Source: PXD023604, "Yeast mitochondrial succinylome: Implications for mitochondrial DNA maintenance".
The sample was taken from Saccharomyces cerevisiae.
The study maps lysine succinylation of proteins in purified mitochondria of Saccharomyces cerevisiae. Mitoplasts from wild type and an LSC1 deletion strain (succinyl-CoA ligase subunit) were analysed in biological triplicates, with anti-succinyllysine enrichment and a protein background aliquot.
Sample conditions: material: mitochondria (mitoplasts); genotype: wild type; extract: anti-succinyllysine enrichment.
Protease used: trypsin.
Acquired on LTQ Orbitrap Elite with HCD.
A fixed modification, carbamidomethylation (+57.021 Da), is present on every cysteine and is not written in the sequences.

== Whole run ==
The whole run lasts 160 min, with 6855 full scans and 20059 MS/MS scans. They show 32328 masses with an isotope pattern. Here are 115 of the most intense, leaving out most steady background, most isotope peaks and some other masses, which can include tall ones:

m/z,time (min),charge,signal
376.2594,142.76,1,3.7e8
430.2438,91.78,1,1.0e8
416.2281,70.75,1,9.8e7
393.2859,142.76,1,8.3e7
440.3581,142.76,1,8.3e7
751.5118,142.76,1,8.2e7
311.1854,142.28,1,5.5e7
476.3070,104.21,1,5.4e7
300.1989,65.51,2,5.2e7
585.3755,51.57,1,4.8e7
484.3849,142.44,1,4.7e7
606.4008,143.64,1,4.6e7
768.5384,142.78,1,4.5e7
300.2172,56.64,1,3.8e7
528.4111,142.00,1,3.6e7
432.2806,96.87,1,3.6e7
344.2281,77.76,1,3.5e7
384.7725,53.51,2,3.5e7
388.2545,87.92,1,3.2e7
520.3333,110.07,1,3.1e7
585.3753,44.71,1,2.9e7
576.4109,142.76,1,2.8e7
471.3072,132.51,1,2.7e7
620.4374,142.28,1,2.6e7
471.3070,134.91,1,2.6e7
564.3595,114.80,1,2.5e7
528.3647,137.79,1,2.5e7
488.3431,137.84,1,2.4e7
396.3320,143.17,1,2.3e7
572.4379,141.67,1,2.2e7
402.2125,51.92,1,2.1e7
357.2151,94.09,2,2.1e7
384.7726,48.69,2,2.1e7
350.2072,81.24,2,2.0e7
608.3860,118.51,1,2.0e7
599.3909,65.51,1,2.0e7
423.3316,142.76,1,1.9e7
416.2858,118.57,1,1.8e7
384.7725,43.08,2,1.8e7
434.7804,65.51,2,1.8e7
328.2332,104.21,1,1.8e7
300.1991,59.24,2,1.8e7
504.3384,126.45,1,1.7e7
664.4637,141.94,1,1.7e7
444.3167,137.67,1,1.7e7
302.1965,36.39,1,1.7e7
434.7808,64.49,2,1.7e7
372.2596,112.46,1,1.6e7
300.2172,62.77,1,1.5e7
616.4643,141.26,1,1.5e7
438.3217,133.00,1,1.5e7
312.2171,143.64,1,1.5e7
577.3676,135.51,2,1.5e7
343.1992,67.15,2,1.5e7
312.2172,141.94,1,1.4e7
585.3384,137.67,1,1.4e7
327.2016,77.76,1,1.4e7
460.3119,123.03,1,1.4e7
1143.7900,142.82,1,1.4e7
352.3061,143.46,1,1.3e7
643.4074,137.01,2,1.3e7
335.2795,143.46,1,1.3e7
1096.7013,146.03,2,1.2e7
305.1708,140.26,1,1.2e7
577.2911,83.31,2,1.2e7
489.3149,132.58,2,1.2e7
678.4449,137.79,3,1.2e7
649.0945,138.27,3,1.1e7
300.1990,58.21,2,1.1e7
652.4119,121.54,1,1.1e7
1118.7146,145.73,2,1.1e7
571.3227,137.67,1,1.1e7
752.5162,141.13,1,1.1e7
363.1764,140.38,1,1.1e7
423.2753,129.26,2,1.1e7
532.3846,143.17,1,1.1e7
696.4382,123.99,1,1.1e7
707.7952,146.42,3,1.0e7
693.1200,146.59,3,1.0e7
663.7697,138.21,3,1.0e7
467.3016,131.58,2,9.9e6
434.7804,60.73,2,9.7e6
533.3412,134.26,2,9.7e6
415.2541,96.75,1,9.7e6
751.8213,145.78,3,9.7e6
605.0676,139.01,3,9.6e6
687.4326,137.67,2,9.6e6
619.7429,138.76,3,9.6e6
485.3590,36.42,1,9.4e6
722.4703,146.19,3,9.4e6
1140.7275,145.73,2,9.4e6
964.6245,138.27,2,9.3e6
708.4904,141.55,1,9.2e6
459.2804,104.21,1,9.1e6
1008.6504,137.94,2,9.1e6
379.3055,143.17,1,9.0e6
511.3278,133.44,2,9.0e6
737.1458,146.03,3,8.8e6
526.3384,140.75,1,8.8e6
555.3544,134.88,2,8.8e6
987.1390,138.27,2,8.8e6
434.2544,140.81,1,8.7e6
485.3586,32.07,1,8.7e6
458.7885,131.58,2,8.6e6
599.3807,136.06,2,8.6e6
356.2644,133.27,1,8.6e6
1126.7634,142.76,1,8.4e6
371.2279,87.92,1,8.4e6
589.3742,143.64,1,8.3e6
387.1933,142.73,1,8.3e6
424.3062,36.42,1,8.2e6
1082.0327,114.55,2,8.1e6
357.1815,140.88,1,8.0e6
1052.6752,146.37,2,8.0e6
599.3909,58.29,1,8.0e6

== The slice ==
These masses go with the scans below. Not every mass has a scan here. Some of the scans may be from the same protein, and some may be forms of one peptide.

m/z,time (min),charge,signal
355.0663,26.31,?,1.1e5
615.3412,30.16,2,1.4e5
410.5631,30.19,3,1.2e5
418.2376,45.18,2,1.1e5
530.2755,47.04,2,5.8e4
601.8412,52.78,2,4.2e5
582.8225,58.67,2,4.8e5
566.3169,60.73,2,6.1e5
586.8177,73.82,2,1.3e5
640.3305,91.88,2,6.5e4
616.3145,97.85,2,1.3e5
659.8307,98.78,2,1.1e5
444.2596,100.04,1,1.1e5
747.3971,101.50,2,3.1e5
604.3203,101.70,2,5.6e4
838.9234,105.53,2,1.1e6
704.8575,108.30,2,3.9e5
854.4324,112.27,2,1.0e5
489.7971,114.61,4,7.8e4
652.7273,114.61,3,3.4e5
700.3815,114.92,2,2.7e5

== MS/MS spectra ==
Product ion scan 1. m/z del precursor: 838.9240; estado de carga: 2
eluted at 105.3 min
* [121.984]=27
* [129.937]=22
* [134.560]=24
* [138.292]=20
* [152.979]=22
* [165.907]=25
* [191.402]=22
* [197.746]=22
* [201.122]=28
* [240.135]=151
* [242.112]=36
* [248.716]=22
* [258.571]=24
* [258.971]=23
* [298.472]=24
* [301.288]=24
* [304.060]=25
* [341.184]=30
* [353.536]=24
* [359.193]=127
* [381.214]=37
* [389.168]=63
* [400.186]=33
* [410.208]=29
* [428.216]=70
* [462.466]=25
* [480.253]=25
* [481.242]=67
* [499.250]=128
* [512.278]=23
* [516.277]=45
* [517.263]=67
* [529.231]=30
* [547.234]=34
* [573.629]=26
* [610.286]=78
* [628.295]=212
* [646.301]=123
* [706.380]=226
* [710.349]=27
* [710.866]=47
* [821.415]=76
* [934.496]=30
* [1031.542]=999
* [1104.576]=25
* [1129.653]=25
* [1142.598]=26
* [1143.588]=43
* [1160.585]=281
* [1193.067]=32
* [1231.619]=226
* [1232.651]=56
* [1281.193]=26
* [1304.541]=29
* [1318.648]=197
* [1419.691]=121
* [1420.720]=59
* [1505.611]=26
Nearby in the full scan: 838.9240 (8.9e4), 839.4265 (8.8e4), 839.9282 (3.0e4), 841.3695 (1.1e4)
Candidate: GTVTSAEPLDPK[Succinyl]SFK
Reliability: 95%
From: ATP synthase subunit 5, mitochondrial (ATP5, P09457)
Peak labels: internal TV 201.12; b3-H2O 240.14; b4-H2O 341.18; b4 359.19; y3 381.21; internal TSAE 389.17; b5-H2O 428.22; b6-H2O 499.25; y8^2 516.28; b6 517.26; b7-H2O 628.30; b7 646.30; y5 706.38; y12^2 710.35; y6 821.42; y7 934.50; y8 1031.54; y9 1160.59; y10 1231.62; y11 1318.65; y12 1419.69

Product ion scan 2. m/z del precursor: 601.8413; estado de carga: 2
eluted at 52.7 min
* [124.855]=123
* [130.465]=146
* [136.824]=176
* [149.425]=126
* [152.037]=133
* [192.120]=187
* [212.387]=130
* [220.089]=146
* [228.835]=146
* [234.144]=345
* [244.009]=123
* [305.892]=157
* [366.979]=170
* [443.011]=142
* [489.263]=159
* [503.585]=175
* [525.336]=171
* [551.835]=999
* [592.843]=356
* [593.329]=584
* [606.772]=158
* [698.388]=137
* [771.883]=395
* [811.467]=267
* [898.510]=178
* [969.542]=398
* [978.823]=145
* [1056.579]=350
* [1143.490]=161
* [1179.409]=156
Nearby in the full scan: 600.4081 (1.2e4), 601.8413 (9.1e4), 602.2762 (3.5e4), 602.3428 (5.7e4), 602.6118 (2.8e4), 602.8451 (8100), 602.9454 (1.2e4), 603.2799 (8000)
Candidate: RIEK[Succinyl]ALSASK
Reliability: 80%
Close rivals: none of these (20%)
From: ATP synthase subunit 5, mitochondrial (ATP5, P09457), if the peptide is right
Peak labels: y2 234.14; precursor-H2O^2 592.84; precursor-NH3^2 593.33; b5 698.39; b6 811.47; b7 898.51; b8 969.54; b9 1056.58

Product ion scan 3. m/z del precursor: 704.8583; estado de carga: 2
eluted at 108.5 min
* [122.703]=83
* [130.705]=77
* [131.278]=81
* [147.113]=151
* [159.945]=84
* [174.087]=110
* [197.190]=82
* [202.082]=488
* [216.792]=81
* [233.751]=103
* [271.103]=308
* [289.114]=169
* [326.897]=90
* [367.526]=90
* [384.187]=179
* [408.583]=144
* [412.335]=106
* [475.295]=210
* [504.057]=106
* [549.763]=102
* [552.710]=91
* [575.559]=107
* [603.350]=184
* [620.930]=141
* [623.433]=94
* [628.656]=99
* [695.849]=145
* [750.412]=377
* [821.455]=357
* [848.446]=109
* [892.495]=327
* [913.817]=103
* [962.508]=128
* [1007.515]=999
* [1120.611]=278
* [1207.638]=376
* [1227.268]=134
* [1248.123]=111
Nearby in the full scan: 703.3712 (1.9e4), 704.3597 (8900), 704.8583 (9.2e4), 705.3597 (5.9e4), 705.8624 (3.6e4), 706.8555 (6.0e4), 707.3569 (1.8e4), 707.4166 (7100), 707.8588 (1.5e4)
Candidate: NSSIDAAFQSLQK
Reliability: 99%
From: ATP synthase subunit 5, mitochondrial (ATP5, P09457)
Peak labels: y1 147.11; a2 174.09; b2 202.08; b3-H2O 271.10; b3 289.11; b4-H2O 384.19; y4 475.30; y5 603.35; precursor-H2O^2 695.85; y6 750.41; y7 821.46; y8 892.50; y9 1007.52; y10 1120.61; y11 1207.64

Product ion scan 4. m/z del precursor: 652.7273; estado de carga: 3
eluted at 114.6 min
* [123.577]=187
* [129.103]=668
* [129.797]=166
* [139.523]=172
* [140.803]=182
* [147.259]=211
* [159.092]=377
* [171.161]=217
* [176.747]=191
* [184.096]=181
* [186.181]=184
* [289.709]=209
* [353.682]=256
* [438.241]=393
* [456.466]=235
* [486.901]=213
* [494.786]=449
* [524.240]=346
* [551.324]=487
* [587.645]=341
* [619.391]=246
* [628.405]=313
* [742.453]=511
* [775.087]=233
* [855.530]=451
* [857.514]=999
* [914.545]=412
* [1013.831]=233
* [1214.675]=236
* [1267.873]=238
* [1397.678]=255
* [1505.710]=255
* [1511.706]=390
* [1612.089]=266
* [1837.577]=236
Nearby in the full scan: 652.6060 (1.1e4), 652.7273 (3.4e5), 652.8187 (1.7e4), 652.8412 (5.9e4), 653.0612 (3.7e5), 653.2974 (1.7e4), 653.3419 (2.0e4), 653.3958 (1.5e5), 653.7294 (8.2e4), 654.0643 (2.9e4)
Candidate: KNPK[Succinyl]LGHLLLNPALSLK
Reliability: 90%
From: ATP synthase subunit 5, mitochondrial (ATP5, P09457)
Peak labels: y1-H2O 129.10; b7^2 438.24; b8^2 494.79; b9^2 551.32; y6 628.41; y7 742.45; y8 855.53; y15^2 857.51; y16^2 914.55

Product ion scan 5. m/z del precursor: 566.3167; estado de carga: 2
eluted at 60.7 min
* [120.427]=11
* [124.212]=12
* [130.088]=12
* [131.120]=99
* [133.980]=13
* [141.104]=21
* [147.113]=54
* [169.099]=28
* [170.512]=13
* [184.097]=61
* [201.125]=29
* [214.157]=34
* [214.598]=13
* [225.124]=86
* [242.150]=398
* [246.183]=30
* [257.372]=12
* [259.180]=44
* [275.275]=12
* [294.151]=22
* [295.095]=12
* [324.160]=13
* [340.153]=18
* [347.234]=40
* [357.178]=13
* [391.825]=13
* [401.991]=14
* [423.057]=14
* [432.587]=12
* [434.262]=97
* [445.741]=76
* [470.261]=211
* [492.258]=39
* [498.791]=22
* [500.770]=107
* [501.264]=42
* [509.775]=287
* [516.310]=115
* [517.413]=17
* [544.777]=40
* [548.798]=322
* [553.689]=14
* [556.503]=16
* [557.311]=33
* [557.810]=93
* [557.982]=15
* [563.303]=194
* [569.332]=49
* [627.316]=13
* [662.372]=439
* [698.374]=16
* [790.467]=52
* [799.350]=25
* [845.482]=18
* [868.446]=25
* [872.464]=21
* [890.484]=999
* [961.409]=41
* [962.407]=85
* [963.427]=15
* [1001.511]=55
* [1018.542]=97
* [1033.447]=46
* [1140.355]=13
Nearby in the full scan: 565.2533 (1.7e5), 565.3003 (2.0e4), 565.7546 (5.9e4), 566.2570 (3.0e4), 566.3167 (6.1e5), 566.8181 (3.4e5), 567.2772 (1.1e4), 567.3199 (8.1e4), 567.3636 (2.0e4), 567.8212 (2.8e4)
Candidate: LQK[Succinyl]VESTVK
Reliability: 90%
From: ATP synthase subunit 5, mitochondrial (ATP5, P09457)
Peak labels: y1-NH3 130.09; y1 147.11; internal TV 201.13; a2 214.16; b2-NH3 225.12; b2 242.15; y2 246.18; internal QK[Succinyl] 357.18; y4 434.26; y7^2 445.74; b3 470.26; y8-H2O^2 500.77; y8-NH3^2 501.26; y8^2 509.78; precursor-H2O^2 557.31; y5 563.30; b4 569.33; y6 662.37; b5 698.37; b7-H2O 868.45; y7 890.48; y8-NH3 1001.51; y8 1018.54

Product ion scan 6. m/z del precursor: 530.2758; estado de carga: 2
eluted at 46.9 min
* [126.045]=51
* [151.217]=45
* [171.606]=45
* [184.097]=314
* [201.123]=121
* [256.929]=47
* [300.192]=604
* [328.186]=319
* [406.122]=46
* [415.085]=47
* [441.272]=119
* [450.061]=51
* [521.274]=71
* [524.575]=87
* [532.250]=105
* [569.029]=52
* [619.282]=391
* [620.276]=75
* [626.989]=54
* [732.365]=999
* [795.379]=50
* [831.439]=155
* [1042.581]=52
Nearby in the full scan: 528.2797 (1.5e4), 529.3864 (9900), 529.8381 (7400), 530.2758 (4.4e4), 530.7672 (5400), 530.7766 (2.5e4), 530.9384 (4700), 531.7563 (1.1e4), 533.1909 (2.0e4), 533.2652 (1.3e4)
Candidate: K[Succinyl]VLSENNR
Reliability: 90%
From: ATP synthase subunit 5, mitochondrial (ATP5, P09457)
Peak labels: a1 201.12; a2 300.19; b2 328.19; b3 441.27; precursor-H2O^2 521.27; y4 532.25; y5 619.28; y6 732.37; y7 831.44

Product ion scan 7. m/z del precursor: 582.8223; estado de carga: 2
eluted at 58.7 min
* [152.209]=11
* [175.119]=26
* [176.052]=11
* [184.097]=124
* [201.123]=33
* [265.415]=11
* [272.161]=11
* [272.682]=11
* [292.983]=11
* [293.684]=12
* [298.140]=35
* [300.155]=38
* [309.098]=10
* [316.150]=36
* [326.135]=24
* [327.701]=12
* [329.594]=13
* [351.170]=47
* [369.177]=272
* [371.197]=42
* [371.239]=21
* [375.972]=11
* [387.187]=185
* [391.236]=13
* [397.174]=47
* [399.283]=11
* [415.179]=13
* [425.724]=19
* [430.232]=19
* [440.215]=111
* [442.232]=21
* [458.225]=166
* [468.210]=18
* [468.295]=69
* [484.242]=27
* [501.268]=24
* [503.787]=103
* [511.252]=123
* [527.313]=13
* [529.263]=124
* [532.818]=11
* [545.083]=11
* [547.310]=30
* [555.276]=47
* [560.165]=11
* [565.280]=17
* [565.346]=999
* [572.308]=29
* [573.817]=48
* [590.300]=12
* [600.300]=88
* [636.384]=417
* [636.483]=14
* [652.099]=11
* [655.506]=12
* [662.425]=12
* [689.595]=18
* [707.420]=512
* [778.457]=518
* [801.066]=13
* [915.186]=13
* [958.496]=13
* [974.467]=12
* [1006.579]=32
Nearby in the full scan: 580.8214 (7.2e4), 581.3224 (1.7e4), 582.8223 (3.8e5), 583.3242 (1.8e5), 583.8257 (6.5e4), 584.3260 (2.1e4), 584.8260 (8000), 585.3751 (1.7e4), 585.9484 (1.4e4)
Candidate: ASK[Succinyl]AAAPPPVR
Reliability: 90%
From: ATP synthase subunit 5, mitochondrial (ATP5, P09457)
Peak labels: y1 175.12; internal K[Succinyl]A-CO 272.16; internal SK[Succinyl]-H2O 298.14; internal K[Succinyl]A 300.16; internal SK[Succinyl] 316.15; b3-H2O 369.18; y3 371.24; b3 387.19; internal PPPV 391.24; a4 430.23; b4-H2O 440.22; internal K[Succinyl]AAA 442.23; b4 458.23; y4 468.30; a5 501.27; y9^2 503.79; b5-H2O 511.25; b5 529.26; y10^2 547.31; y5 565.35; a6 572.31; precursor-H2O^2 573.82; b6 600.30; y6 636.38; y7 707.42; y8 778.46; y9 1006.58

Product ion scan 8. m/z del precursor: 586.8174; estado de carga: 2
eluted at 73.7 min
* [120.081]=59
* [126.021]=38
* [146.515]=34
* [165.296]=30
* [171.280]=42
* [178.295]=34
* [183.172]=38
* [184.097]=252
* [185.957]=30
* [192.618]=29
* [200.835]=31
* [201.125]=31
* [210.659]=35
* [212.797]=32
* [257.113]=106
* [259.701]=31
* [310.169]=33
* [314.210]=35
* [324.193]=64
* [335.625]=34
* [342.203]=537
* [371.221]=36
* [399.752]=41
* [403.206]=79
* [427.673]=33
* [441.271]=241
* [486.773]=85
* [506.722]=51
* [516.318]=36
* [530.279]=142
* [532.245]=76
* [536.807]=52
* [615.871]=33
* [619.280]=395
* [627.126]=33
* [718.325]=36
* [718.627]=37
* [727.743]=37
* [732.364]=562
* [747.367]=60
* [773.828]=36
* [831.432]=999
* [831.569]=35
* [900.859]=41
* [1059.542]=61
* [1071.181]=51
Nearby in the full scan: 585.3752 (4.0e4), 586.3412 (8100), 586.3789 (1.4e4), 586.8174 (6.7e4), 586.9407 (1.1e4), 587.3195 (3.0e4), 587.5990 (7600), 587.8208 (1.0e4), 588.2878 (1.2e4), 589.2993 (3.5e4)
Against scan 6, the neutral mass is about 113.08 Da heavier. Shared peaks include that scan's y4, y5, y6 and y7. Shifted by that mass: scan 6's b2 to 441.27 (b3 here).
Candidate: LK[Succinyl]VLSENNR
Reliability: 90%
From: ATP synthase subunit 5, mitochondrial (ATP5, P09457)
Peak labels: internal LS 201.13; a2 314.21; b2-H2O 324.19; b2 342.20; y3 403.21; b3 441.27; y8^2 530.28; y4 532.25; y5 619.28; y6 732.36; y7 831.43; y8 1059.54

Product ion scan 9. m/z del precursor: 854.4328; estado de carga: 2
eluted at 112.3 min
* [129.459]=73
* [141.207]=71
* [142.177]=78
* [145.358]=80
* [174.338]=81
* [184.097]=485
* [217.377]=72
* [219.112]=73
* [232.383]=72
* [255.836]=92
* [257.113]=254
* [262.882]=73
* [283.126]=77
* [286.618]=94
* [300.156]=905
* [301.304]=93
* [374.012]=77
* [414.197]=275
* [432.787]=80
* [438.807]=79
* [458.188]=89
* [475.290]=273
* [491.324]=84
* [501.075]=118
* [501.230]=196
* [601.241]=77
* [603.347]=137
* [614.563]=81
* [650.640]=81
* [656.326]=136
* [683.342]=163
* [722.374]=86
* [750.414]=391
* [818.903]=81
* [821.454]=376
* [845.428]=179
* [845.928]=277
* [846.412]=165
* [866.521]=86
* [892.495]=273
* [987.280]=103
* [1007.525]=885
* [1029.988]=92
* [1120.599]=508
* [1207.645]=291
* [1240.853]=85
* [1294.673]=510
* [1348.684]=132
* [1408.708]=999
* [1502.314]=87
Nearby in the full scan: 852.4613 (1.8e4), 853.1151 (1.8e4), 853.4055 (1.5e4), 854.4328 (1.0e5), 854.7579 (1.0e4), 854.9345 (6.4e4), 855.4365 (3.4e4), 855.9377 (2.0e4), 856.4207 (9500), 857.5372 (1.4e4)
Against scan 3, the neutral mass is about 299.15 Da heavier. Recurring here: that scan's y4, y5, y6, y7, y8, y9, y10 and y11. Moved by the same mass: that scan's b2 to 501.23 (b4 here).
Candidate: AK[Succinyl]NSSIDAAFQSLQK
Reliability: 90%
From: ATP synthase subunit 5, mitochondrial (ATP5, P09457)
Peak labels: internal AF 219.11; b2-NH3 283.13; b2 300.16; b3 414.20; y4 475.29; b4 501.23; y5 603.35; b6-H2O 683.34; y6 750.41; y14^2 818.90; y7 821.45; precursor-H2O^2 845.43; precursor-NH3^2 845.93; y8 892.50; y9 1007.53; y10 1120.60; y11 1207.65; y12 1294.67; y13 1408.71

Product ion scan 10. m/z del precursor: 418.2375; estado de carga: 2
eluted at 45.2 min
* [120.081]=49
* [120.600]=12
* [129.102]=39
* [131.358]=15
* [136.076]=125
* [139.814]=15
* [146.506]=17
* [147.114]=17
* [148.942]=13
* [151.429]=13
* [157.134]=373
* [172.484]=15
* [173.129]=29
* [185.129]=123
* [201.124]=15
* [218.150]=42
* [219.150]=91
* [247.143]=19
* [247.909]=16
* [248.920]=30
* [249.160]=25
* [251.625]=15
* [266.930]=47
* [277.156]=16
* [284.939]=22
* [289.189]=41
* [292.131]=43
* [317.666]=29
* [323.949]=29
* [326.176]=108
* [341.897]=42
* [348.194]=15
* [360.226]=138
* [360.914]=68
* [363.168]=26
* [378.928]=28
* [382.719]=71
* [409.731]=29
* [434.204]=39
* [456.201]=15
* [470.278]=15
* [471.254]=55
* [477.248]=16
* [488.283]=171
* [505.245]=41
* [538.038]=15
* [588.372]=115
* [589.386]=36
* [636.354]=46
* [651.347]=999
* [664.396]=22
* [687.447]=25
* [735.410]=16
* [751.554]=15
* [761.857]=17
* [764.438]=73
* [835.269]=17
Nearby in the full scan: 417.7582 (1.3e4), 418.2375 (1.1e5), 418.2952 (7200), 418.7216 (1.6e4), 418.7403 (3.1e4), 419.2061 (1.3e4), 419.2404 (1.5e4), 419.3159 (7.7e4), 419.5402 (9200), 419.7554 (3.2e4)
Candidate: ALYQAAAK
Reliability: 99%
From: ATP synthase subunit 5, mitochondrial (ATP5, P09457)
Peak labels: y1-H2O 129.10; immonium Y 136.08; y1 147.11; a2 157.13; b2 185.13; y2-NH3 201.12; y2 218.15; internal LY-CO 249.16; internal LY 277.16; y3 289.19; internal YQ 292.13; y6-NH3^2 317.67; y6^2 326.18; b3 348.19; y4 360.23; internal YQA 363.17; y7^2 382.72; precursor-NH3^2 409.73; internal YQAA 434.20; y5-NH3 471.25; y5 488.28; y6 651.35; y7 764.44

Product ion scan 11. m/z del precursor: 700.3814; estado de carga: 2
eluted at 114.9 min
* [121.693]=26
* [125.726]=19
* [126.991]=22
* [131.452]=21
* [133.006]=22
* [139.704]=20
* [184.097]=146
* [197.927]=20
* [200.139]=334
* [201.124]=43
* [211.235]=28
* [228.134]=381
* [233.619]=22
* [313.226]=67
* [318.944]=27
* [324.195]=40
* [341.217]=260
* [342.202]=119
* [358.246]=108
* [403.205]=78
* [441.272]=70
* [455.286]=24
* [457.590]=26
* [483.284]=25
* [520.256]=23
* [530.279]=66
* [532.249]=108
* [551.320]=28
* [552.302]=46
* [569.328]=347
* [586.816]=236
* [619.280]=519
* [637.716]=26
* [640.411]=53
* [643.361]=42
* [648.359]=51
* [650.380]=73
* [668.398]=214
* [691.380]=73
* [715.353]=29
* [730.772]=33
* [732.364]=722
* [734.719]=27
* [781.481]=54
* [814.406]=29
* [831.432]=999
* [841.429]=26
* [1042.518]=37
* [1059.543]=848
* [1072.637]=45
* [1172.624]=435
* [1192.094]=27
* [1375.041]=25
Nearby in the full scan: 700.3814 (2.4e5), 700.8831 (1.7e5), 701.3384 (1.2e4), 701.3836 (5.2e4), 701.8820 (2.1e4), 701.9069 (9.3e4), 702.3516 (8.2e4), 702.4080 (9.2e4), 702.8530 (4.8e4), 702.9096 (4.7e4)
Relative to scan 8, the neutral mass is about 227.13 Da heavier. The peaks in common include scan 8's y3, y4, y5, y6, y7, y8 and y8^2. Moved by the same mass: that scan's b2 to 569.33 (b4 here), b3 to 668.40 (b5 here).
Candidate: NLLK[Succinyl]VLSENNR
Reliability: 90%
From: ATP synthase subunit 5, mitochondrial (ATP5, P09457)
Peak labels: a2 200.14; internal LS 201.12; b2 228.13; a3 313.23; b3-NH3 324.20; b3 341.22; internal LK[Succinyl] 342.20; y3 403.21; internal LK[Succinyl]V 441.27; internal LLK[Succinyl] 455.29; y8^2 530.28; y4 532.25; b4-H2O 551.32; b4-NH3 552.30; b4 569.33; y9^2 586.82; y5 619.28; y10^2 643.36; b5-H2O 650.38; b5 668.40; precursor-H2O^2 691.38; y6 732.36; b6 781.48; y7-NH3 814.41; y7 831.43; y8-NH3 1042.52; y8 1059.54; y9 1172.62

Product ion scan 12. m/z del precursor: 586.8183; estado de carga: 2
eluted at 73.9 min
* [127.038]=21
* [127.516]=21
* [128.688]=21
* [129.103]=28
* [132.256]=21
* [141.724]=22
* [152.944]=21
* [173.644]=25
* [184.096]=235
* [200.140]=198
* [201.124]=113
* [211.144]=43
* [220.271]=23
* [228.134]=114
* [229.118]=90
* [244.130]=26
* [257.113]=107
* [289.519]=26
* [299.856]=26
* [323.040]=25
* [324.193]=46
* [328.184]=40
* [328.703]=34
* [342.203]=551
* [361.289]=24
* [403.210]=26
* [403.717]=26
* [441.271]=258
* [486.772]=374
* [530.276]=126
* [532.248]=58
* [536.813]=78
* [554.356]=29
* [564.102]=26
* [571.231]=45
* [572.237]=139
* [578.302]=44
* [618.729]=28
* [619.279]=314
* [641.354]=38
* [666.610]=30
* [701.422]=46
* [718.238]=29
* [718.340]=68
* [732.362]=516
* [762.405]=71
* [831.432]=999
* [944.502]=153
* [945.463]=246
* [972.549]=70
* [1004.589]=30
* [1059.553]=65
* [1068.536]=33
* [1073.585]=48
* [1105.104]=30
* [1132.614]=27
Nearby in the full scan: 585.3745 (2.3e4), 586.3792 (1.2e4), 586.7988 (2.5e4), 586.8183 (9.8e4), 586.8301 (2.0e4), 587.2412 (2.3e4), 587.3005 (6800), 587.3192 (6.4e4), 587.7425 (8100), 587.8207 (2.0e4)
Same precursor as scan 8 and at about the same time. The peaks in common include scan 8's b2, b3, y4, y5, y6, y7, y8 and y8^2.
Candidate: LK[Succinyl]VLSENNR
Reliability: 90%
From: ATP synthase subunit 5, mitochondrial (ATP5, P09457)
Peak labels: internal LS 201.12; b2-H2O 324.19; b2 342.20; b3 441.27; y8^2 530.28; y4 532.25; b4 554.36; precursor-NH3^2 578.30; y5 619.28; y6 732.36; y7 831.43; y8 1059.55

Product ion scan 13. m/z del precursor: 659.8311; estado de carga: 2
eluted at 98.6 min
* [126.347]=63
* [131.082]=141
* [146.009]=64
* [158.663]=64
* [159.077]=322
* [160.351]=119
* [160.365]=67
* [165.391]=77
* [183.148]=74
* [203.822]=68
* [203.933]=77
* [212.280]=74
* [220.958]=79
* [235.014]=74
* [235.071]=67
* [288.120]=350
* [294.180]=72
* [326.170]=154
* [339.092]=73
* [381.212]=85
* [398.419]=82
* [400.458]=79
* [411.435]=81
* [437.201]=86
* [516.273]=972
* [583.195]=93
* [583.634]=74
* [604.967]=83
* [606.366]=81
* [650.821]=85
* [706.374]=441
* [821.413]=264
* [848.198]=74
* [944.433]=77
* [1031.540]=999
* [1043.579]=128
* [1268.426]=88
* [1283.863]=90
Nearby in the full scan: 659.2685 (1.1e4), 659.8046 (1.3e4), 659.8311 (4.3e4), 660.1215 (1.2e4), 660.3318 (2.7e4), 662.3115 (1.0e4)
Relative to scan 1, this peptide measures about 358.19 Da lighter. The peaks in common include that scan's y3, y5, y6, y8 and y8^2. Moved by the same mass: that scan's b6 to 159.08 (b2 here), b7 to 288.12 (b3 here).
Candidate: SAEPLDPK[Succinyl]SFK
Reliability: 90%
From: ATP synthase subunit 5, mitochondrial (ATP5, P09457)
Peak labels: a2 131.08; b2 159.08; b3 288.12; y2 294.18; internal PK[Succinyl] 326.17; y3 381.21; y8^2 516.27; precursor-H2O^2 650.82; y5 706.37; y6 821.41; y8 1031.54

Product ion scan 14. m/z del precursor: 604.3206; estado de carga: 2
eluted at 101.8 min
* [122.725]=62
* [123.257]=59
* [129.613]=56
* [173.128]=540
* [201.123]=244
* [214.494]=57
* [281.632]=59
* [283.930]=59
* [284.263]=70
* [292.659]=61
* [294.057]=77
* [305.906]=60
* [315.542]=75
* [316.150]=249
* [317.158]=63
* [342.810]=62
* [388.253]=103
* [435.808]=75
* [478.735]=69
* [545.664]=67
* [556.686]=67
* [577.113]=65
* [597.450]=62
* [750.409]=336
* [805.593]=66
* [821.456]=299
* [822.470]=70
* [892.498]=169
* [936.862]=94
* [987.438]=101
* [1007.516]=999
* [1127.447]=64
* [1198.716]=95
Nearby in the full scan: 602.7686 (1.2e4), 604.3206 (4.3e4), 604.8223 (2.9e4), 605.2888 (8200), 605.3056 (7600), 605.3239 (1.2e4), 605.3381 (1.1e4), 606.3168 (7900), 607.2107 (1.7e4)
Compared with scan 3, the neutral mass is about 201.08 Da lighter. The peaks in common include that scan's y6, y7, y8 and y9.
Candidate: SIDAAFQSLQK
Reliability: 99%
From: ATP synthase subunit 5, mitochondrial (ATP5, P09457)
Peak labels: a2 173.13; b2 201.12; b3 316.15; y3 388.25; y6 750.41; y7 821.46; y8 892.50; y9 1007.52

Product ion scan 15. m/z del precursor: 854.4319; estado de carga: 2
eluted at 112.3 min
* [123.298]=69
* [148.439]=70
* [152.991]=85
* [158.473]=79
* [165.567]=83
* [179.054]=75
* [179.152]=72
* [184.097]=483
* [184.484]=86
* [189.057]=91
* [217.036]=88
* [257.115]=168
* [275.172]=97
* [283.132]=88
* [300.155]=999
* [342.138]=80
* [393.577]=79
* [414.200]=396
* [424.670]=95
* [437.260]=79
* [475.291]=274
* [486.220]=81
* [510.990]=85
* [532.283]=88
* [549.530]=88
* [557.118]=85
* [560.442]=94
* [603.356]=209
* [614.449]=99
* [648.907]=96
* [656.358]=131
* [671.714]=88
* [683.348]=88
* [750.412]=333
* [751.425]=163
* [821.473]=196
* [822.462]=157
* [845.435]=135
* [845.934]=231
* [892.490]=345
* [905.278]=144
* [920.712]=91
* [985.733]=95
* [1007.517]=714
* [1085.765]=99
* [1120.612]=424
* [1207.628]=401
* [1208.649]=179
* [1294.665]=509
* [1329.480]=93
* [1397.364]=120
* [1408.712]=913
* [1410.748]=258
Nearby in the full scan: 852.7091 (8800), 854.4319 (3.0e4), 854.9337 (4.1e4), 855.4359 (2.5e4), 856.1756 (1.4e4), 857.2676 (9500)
The same precursor as scan 9 and at about the same time. Shared peaks include scan 9's y5, y6, y8, y9, y10, y11, y12 and y13.
Candidate: AK[Succinyl]NSSIDAAFQSLQK
Reliability: 90%
From: ATP synthase subunit 5, mitochondrial (ATP5, P09457)
Peak labels: y2 275.17; b2-NH3 283.13; b2 300.16; b3 414.20; y4 475.29; y5 603.36; b6-H2O 683.35; y6 750.41; precursor-H2O^2 845.44; precursor-H2O^2+i 845.93; y8 892.49; y9 1007.52; y10 1120.61; y11 1207.63; y12 1294.67; y13 1408.71

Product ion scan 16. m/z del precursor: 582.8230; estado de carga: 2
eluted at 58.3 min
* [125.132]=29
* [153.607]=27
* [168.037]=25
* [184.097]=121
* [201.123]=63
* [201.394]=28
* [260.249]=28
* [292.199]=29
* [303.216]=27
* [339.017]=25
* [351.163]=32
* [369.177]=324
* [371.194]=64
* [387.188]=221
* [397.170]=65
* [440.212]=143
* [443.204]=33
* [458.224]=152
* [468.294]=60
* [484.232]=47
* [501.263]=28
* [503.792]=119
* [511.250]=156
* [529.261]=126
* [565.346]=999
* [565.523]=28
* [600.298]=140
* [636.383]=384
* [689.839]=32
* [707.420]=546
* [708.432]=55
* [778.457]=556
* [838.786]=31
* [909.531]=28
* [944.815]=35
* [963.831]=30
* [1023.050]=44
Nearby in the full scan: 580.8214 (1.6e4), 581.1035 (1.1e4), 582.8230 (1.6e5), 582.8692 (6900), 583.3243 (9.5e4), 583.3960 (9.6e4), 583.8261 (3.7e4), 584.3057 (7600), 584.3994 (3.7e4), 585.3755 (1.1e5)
Same precursor as scan 7 and at about the same time. Shared peaks include scan 7's b5, b6, y4, y5, y6, y7, y8 and y9^2.
Candidate: ASK[Succinyl]AAAPPPVR
Reliability: 90%
From: ATP synthase subunit 5, mitochondrial (ATP5, P09457)
Peak labels: b3-H2O 369.18; internal K[Succinyl]AA 371.19; b3 387.19; b4-H2O 440.21; b4 458.22; y4 468.29; y9^2 503.79; b5-H2O 511.25; b5 529.26; y5 565.35; b6 600.30; y6 636.38; y7 707.42; y8 778.46

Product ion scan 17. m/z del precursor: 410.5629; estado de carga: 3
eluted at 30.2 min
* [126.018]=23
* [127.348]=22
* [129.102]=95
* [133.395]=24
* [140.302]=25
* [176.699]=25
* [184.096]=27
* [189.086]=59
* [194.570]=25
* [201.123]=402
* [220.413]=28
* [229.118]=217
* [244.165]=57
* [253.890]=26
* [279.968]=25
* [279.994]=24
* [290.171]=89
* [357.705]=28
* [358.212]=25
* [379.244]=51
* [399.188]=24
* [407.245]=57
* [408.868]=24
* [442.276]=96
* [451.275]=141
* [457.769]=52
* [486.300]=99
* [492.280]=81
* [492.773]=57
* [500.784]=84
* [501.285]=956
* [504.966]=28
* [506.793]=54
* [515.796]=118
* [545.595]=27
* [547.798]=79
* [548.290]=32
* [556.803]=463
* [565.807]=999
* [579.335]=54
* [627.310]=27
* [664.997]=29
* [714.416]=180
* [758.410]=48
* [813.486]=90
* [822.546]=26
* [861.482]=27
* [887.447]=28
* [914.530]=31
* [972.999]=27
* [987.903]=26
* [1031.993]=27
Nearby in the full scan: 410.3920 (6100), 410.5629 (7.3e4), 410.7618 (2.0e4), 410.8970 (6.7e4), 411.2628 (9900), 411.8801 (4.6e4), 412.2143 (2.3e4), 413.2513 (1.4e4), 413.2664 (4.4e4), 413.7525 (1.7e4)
Candidate: VESTVK[Succinyl]KNPK
Reliability: 95%
From: ATP synthase subunit 5, mitochondrial (ATP5, P09457)
Peak labels: y1-H2O 129.10; internal ST 189.09; a2 201.12; b2 229.12; y2 244.17; y3 358.21; b4-H2O 399.19; y6^2 407.25; y7^2 457.77; y4 486.30; y8-H2O^2 492.28; y8-NH3^2 492.77; y8^2 501.29; y9-H2O^2 556.80; y9^2 565.81; y5 714.42; y6 813.49; y7 914.53

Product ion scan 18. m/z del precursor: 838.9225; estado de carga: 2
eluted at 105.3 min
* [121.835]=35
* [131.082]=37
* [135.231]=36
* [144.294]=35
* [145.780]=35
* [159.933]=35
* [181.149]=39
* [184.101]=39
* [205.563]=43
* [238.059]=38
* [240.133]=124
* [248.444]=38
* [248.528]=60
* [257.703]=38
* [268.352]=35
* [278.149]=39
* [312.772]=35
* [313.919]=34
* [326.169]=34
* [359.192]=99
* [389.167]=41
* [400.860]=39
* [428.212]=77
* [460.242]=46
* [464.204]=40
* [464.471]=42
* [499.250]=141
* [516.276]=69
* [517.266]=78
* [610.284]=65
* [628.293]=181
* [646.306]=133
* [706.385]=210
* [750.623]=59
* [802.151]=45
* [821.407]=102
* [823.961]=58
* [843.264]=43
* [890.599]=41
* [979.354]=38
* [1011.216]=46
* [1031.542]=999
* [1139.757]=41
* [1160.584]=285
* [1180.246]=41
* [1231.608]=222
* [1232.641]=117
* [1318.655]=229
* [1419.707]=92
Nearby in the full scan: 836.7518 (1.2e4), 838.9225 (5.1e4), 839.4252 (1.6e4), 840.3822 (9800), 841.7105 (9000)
Same precursor as scan 1 and at about the same time. The peaks in common include scan 1's y5, y6, y8, y8^2, y9, y10, y11 and y12.
Candidate: GTVTSAEPLDPK[Succinyl]SFK
Reliability: 75%
Close rivals: GTVTSAEPLDPKSFK[Succinyl] (25%)
From: ATP synthase subunit 5, mitochondrial (ATP5, P09457)
Peak labels, assuming the first: a2 131.08; b3-H2O 240.13; internal PK[Succinyl] 326.17; b4 359.19; internal TSAE 389.17; b5-H2O 428.21; b6-H2O 499.25; y8^2 516.28; b6 517.27; b7-H2O 628.29; b7 646.31; y5 706.39; y6 821.41; y8 1031.54; y9 1160.58; y10 1231.61; y11 1318.66; y12 1419.71

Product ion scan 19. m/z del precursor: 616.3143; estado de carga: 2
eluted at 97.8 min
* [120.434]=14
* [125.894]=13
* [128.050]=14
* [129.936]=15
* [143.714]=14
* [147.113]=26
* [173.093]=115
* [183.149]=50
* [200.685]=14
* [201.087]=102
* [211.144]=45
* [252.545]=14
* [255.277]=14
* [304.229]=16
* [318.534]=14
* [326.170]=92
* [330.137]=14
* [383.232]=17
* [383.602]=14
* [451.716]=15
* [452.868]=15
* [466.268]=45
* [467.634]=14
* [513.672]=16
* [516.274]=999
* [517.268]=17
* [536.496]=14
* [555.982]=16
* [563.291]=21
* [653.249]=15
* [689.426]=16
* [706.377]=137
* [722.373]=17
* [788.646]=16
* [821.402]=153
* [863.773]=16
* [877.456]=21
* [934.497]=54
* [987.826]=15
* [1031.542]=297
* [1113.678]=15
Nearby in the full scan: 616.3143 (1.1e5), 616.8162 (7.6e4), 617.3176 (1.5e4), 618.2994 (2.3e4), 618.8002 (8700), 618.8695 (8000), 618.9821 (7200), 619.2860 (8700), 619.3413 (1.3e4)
Against scan 13, this peptide measures about 87.03 Da lighter. The peaks in common include that scan's y5, y6, y8 and y8^2. Shifted by that mass: that scan's b3 to 201.09 (b2 here).
Candidate: AEPLDPK[Succinyl]SFK
Reliability: 70%
Close rivals: AEPLDPKSFK[Succinyl] (20%)
From: ATP synthase subunit 5, mitochondrial (ATP5, P09457)
Peak labels, assuming the first: y1 147.11; a2 173.09; internal PL-CO 183.15; b2 201.09; internal PL 211.14; internal PK[Succinyl] 326.17; y8^2 516.27; y5 706.38; y6 821.40; y7 934.50; y8 1031.54

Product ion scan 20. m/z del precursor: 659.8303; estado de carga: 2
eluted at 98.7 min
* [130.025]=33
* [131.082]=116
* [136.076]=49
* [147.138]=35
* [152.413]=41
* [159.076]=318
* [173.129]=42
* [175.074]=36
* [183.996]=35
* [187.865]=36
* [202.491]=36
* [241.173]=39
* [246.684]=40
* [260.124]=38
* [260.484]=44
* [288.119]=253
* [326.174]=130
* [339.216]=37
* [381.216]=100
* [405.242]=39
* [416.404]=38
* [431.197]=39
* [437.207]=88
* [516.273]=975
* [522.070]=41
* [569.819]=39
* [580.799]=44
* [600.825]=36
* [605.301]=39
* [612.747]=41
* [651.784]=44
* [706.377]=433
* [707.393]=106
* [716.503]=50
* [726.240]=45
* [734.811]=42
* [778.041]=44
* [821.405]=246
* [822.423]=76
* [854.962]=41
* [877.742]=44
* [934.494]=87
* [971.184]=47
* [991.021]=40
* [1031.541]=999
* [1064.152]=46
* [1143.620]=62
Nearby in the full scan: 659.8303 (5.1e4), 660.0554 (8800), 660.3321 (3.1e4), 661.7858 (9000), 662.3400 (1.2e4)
The same precursor as scan 13 and at about the same time. Shared peaks include scan 13's b2, b3, y3, y5, y6, y8 and y8^2.
Candidate: SAEPLDPK[Succinyl]SFK
Reliability: 80%
Close rivals: SAEPLDPKSFK[Succinyl] (10%)
From: ATP synthase subunit 5, mitochondrial (ATP5, P09457)
Peak labels, assuming the first: a2 131.08; b2 159.08; a3 260.12; b3 288.12; internal PK[Succinyl] 326.17; y3 381.22; y8^2 516.27; y9^2 580.80; y5 706.38; y6 821.41; y7 934.49; y8 1031.54

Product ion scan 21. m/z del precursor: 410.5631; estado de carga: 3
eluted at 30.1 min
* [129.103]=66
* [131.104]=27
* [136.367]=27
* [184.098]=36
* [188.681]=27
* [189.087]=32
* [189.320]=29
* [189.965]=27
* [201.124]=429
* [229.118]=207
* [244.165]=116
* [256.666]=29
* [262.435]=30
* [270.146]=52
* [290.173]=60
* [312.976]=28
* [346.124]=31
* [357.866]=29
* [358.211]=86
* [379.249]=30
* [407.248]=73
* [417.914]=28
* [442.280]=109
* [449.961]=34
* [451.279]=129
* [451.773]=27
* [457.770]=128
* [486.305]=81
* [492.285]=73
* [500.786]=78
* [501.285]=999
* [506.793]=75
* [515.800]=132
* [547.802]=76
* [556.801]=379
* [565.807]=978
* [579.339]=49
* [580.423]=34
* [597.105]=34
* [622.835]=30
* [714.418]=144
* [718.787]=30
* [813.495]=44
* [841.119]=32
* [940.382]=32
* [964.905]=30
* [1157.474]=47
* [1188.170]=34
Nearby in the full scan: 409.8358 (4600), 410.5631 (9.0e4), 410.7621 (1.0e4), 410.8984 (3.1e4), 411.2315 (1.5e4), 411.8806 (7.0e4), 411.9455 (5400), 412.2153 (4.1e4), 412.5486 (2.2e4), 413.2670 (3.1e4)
The same precursor as scan 17 and at about the same time. Shared peaks include scan 17's y3, y4, y5, y6, y6^2, y7^2, y8^2 and y9^2.
Candidate: VESTVK[Succinyl]KNPK
Reliability: 98%
From: ATP synthase subunit 5, mitochondrial (ATP5, P09457)
Peak labels: y1-H2O 129.10; internal ST 189.09; a2 201.12; b2 229.12; y2 244.17; y3 358.21; y6^2 407.25; y7^2 457.77; y4 486.31; y8-H2O^2 492.29; y8^2 501.29; y9-H2O^2 556.80; y9^2 565.81; y5 714.42; y6 813.50

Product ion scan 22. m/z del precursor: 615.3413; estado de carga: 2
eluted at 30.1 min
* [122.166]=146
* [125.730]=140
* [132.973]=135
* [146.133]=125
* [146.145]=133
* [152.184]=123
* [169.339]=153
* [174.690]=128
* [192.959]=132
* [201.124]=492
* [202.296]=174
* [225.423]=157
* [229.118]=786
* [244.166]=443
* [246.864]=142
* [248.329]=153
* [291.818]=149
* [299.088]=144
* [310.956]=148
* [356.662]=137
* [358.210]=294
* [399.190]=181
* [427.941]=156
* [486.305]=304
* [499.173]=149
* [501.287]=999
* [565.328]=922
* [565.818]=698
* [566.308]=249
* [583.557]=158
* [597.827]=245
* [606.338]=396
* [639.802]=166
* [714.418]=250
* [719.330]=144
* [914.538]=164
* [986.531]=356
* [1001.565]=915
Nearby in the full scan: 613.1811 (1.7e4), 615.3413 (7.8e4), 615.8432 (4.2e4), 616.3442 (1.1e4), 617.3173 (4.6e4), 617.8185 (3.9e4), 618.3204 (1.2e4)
Same neutral mass as scan 21, at another charge and at about the same time. Shared peaks include scan 21's b2, y2, y3, y4, y5 and y8^2.
Candidate: VESTVK[Succinyl]KNPK
Reliability: 90%
Close rivals: VESTVKK[Succinyl]NPK (10%)
From: ATP synthase subunit 5, mitochondrial (ATP5, P09457)
Peak labels, assuming the first: a2 201.12; b2 229.12; y2 244.17; y3 358.21; b4-H2O 399.19; y4 486.31; y8^2 501.29; precursor-H2O^2 606.34; y5 714.42; y7 914.54; y8 1001.57

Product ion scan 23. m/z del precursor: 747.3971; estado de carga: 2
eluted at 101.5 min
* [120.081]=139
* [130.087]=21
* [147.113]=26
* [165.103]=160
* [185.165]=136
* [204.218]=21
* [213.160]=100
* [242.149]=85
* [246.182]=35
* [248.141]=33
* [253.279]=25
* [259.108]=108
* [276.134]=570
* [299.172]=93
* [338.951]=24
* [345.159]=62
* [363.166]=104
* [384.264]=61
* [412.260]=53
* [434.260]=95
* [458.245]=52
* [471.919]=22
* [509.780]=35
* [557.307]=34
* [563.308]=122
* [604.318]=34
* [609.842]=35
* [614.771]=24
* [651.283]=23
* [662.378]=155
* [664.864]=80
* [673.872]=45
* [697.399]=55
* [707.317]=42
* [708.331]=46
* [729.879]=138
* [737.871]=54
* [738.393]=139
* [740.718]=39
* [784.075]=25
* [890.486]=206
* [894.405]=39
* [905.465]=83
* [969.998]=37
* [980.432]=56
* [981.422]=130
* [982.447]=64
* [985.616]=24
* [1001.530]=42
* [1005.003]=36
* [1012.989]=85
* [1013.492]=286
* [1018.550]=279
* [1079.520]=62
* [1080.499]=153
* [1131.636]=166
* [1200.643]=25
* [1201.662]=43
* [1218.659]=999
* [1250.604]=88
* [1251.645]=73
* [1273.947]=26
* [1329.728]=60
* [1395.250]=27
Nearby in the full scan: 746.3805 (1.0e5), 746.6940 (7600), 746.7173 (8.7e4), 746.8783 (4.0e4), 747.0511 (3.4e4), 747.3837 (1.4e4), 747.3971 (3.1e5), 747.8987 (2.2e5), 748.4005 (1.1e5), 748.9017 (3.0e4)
Relative to scan 5, this peptide measures about 362.16 Da heavier. The peaks in common include that scan's y1, y2, y4, y5, y6, y7, y8 and y8^2. Moved by the same mass: that scan's b2 to 604.32 (b5 here).
Candidate: FQSLQK[Succinyl]VESTVK
Reliability: 90%
From: ATP synthase subunit 5, mitochondrial (ATP5, P09457)
Peak labels: immonium F 120.08; y1-NH3 130.09; y1 147.11; internal LQ 242.15; y2 246.18; a2 248.14; b2-NH3 259.11; b2 276.13; b3-H2O 345.16; b3 363.17; y4 434.26; b4-H2O 458.25; y8^2 509.78; y9-H2O^2 557.31; y5 563.31; b5 604.32; y10^2 609.84; y6 662.38; y11-H2O^2 664.86; y11^2 673.87; precursor-H2O^2 738.39; y7 890.49; y8-NH3 1001.53; y8 1018.55; y9 1131.64; y10-H2O 1200.64; y10-NH3 1201.66; y10 1218.66

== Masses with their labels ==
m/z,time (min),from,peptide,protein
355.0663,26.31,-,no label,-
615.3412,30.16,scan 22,VESTVK[Succinyl]KNPK (site uncertain),ATP5
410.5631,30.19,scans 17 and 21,VESTVK[Succinyl]KNPK,ATP5
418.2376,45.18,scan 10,ALYQAAAK,ATP5
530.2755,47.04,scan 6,K[Succinyl]VLSENNR,ATP5
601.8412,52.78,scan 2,RIEK[Succinyl]ALSASK (uncertain),"ATP5, if the peptide is right"
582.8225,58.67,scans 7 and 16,ASK[Succinyl]AAAPPPVR,ATP5
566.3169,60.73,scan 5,LQK[Succinyl]VESTVK,ATP5
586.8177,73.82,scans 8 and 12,LK[Succinyl]VLSENNR,ATP5
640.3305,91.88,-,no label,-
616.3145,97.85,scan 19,AEPLDPK[Succinyl]SFK (site uncertain),ATP5
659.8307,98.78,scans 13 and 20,SAEPLDPK[Succinyl]SFK,ATP5
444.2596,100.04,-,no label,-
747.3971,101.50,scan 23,FQSLQK[Succinyl]VESTVK,ATP5
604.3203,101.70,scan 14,SIDAAFQSLQK,ATP5
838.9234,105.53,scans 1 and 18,GTVTSAEPLDPK[Succinyl]SFK,ATP5
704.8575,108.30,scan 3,NSSIDAAFQSLQK,ATP5
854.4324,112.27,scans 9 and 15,AK[Succinyl]NSSIDAAFQSLQK,ATP5
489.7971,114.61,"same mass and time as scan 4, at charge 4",KNPK[Succinyl]LGHLLLNPALSLK,ATP5
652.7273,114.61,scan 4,KNPK[Succinyl]LGHLLLNPALSLK,ATP5
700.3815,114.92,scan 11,NLLK[Succinyl]VLSENNR,ATP5

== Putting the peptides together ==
- Scans 1, 3, 4, 5, 6, 7, 8, 9, 10, 11, 12, 13, 14, 15, 16, 17, 18, 19, 20, 21, 22 and 23: 15 peptides of ATP synthase subunit 5, mitochondrial (ATP5, P09457). These scans cover residues 18-28, 39-82, 104-114 and 138-152 of its 212 residues. Scan 2 may belong here too.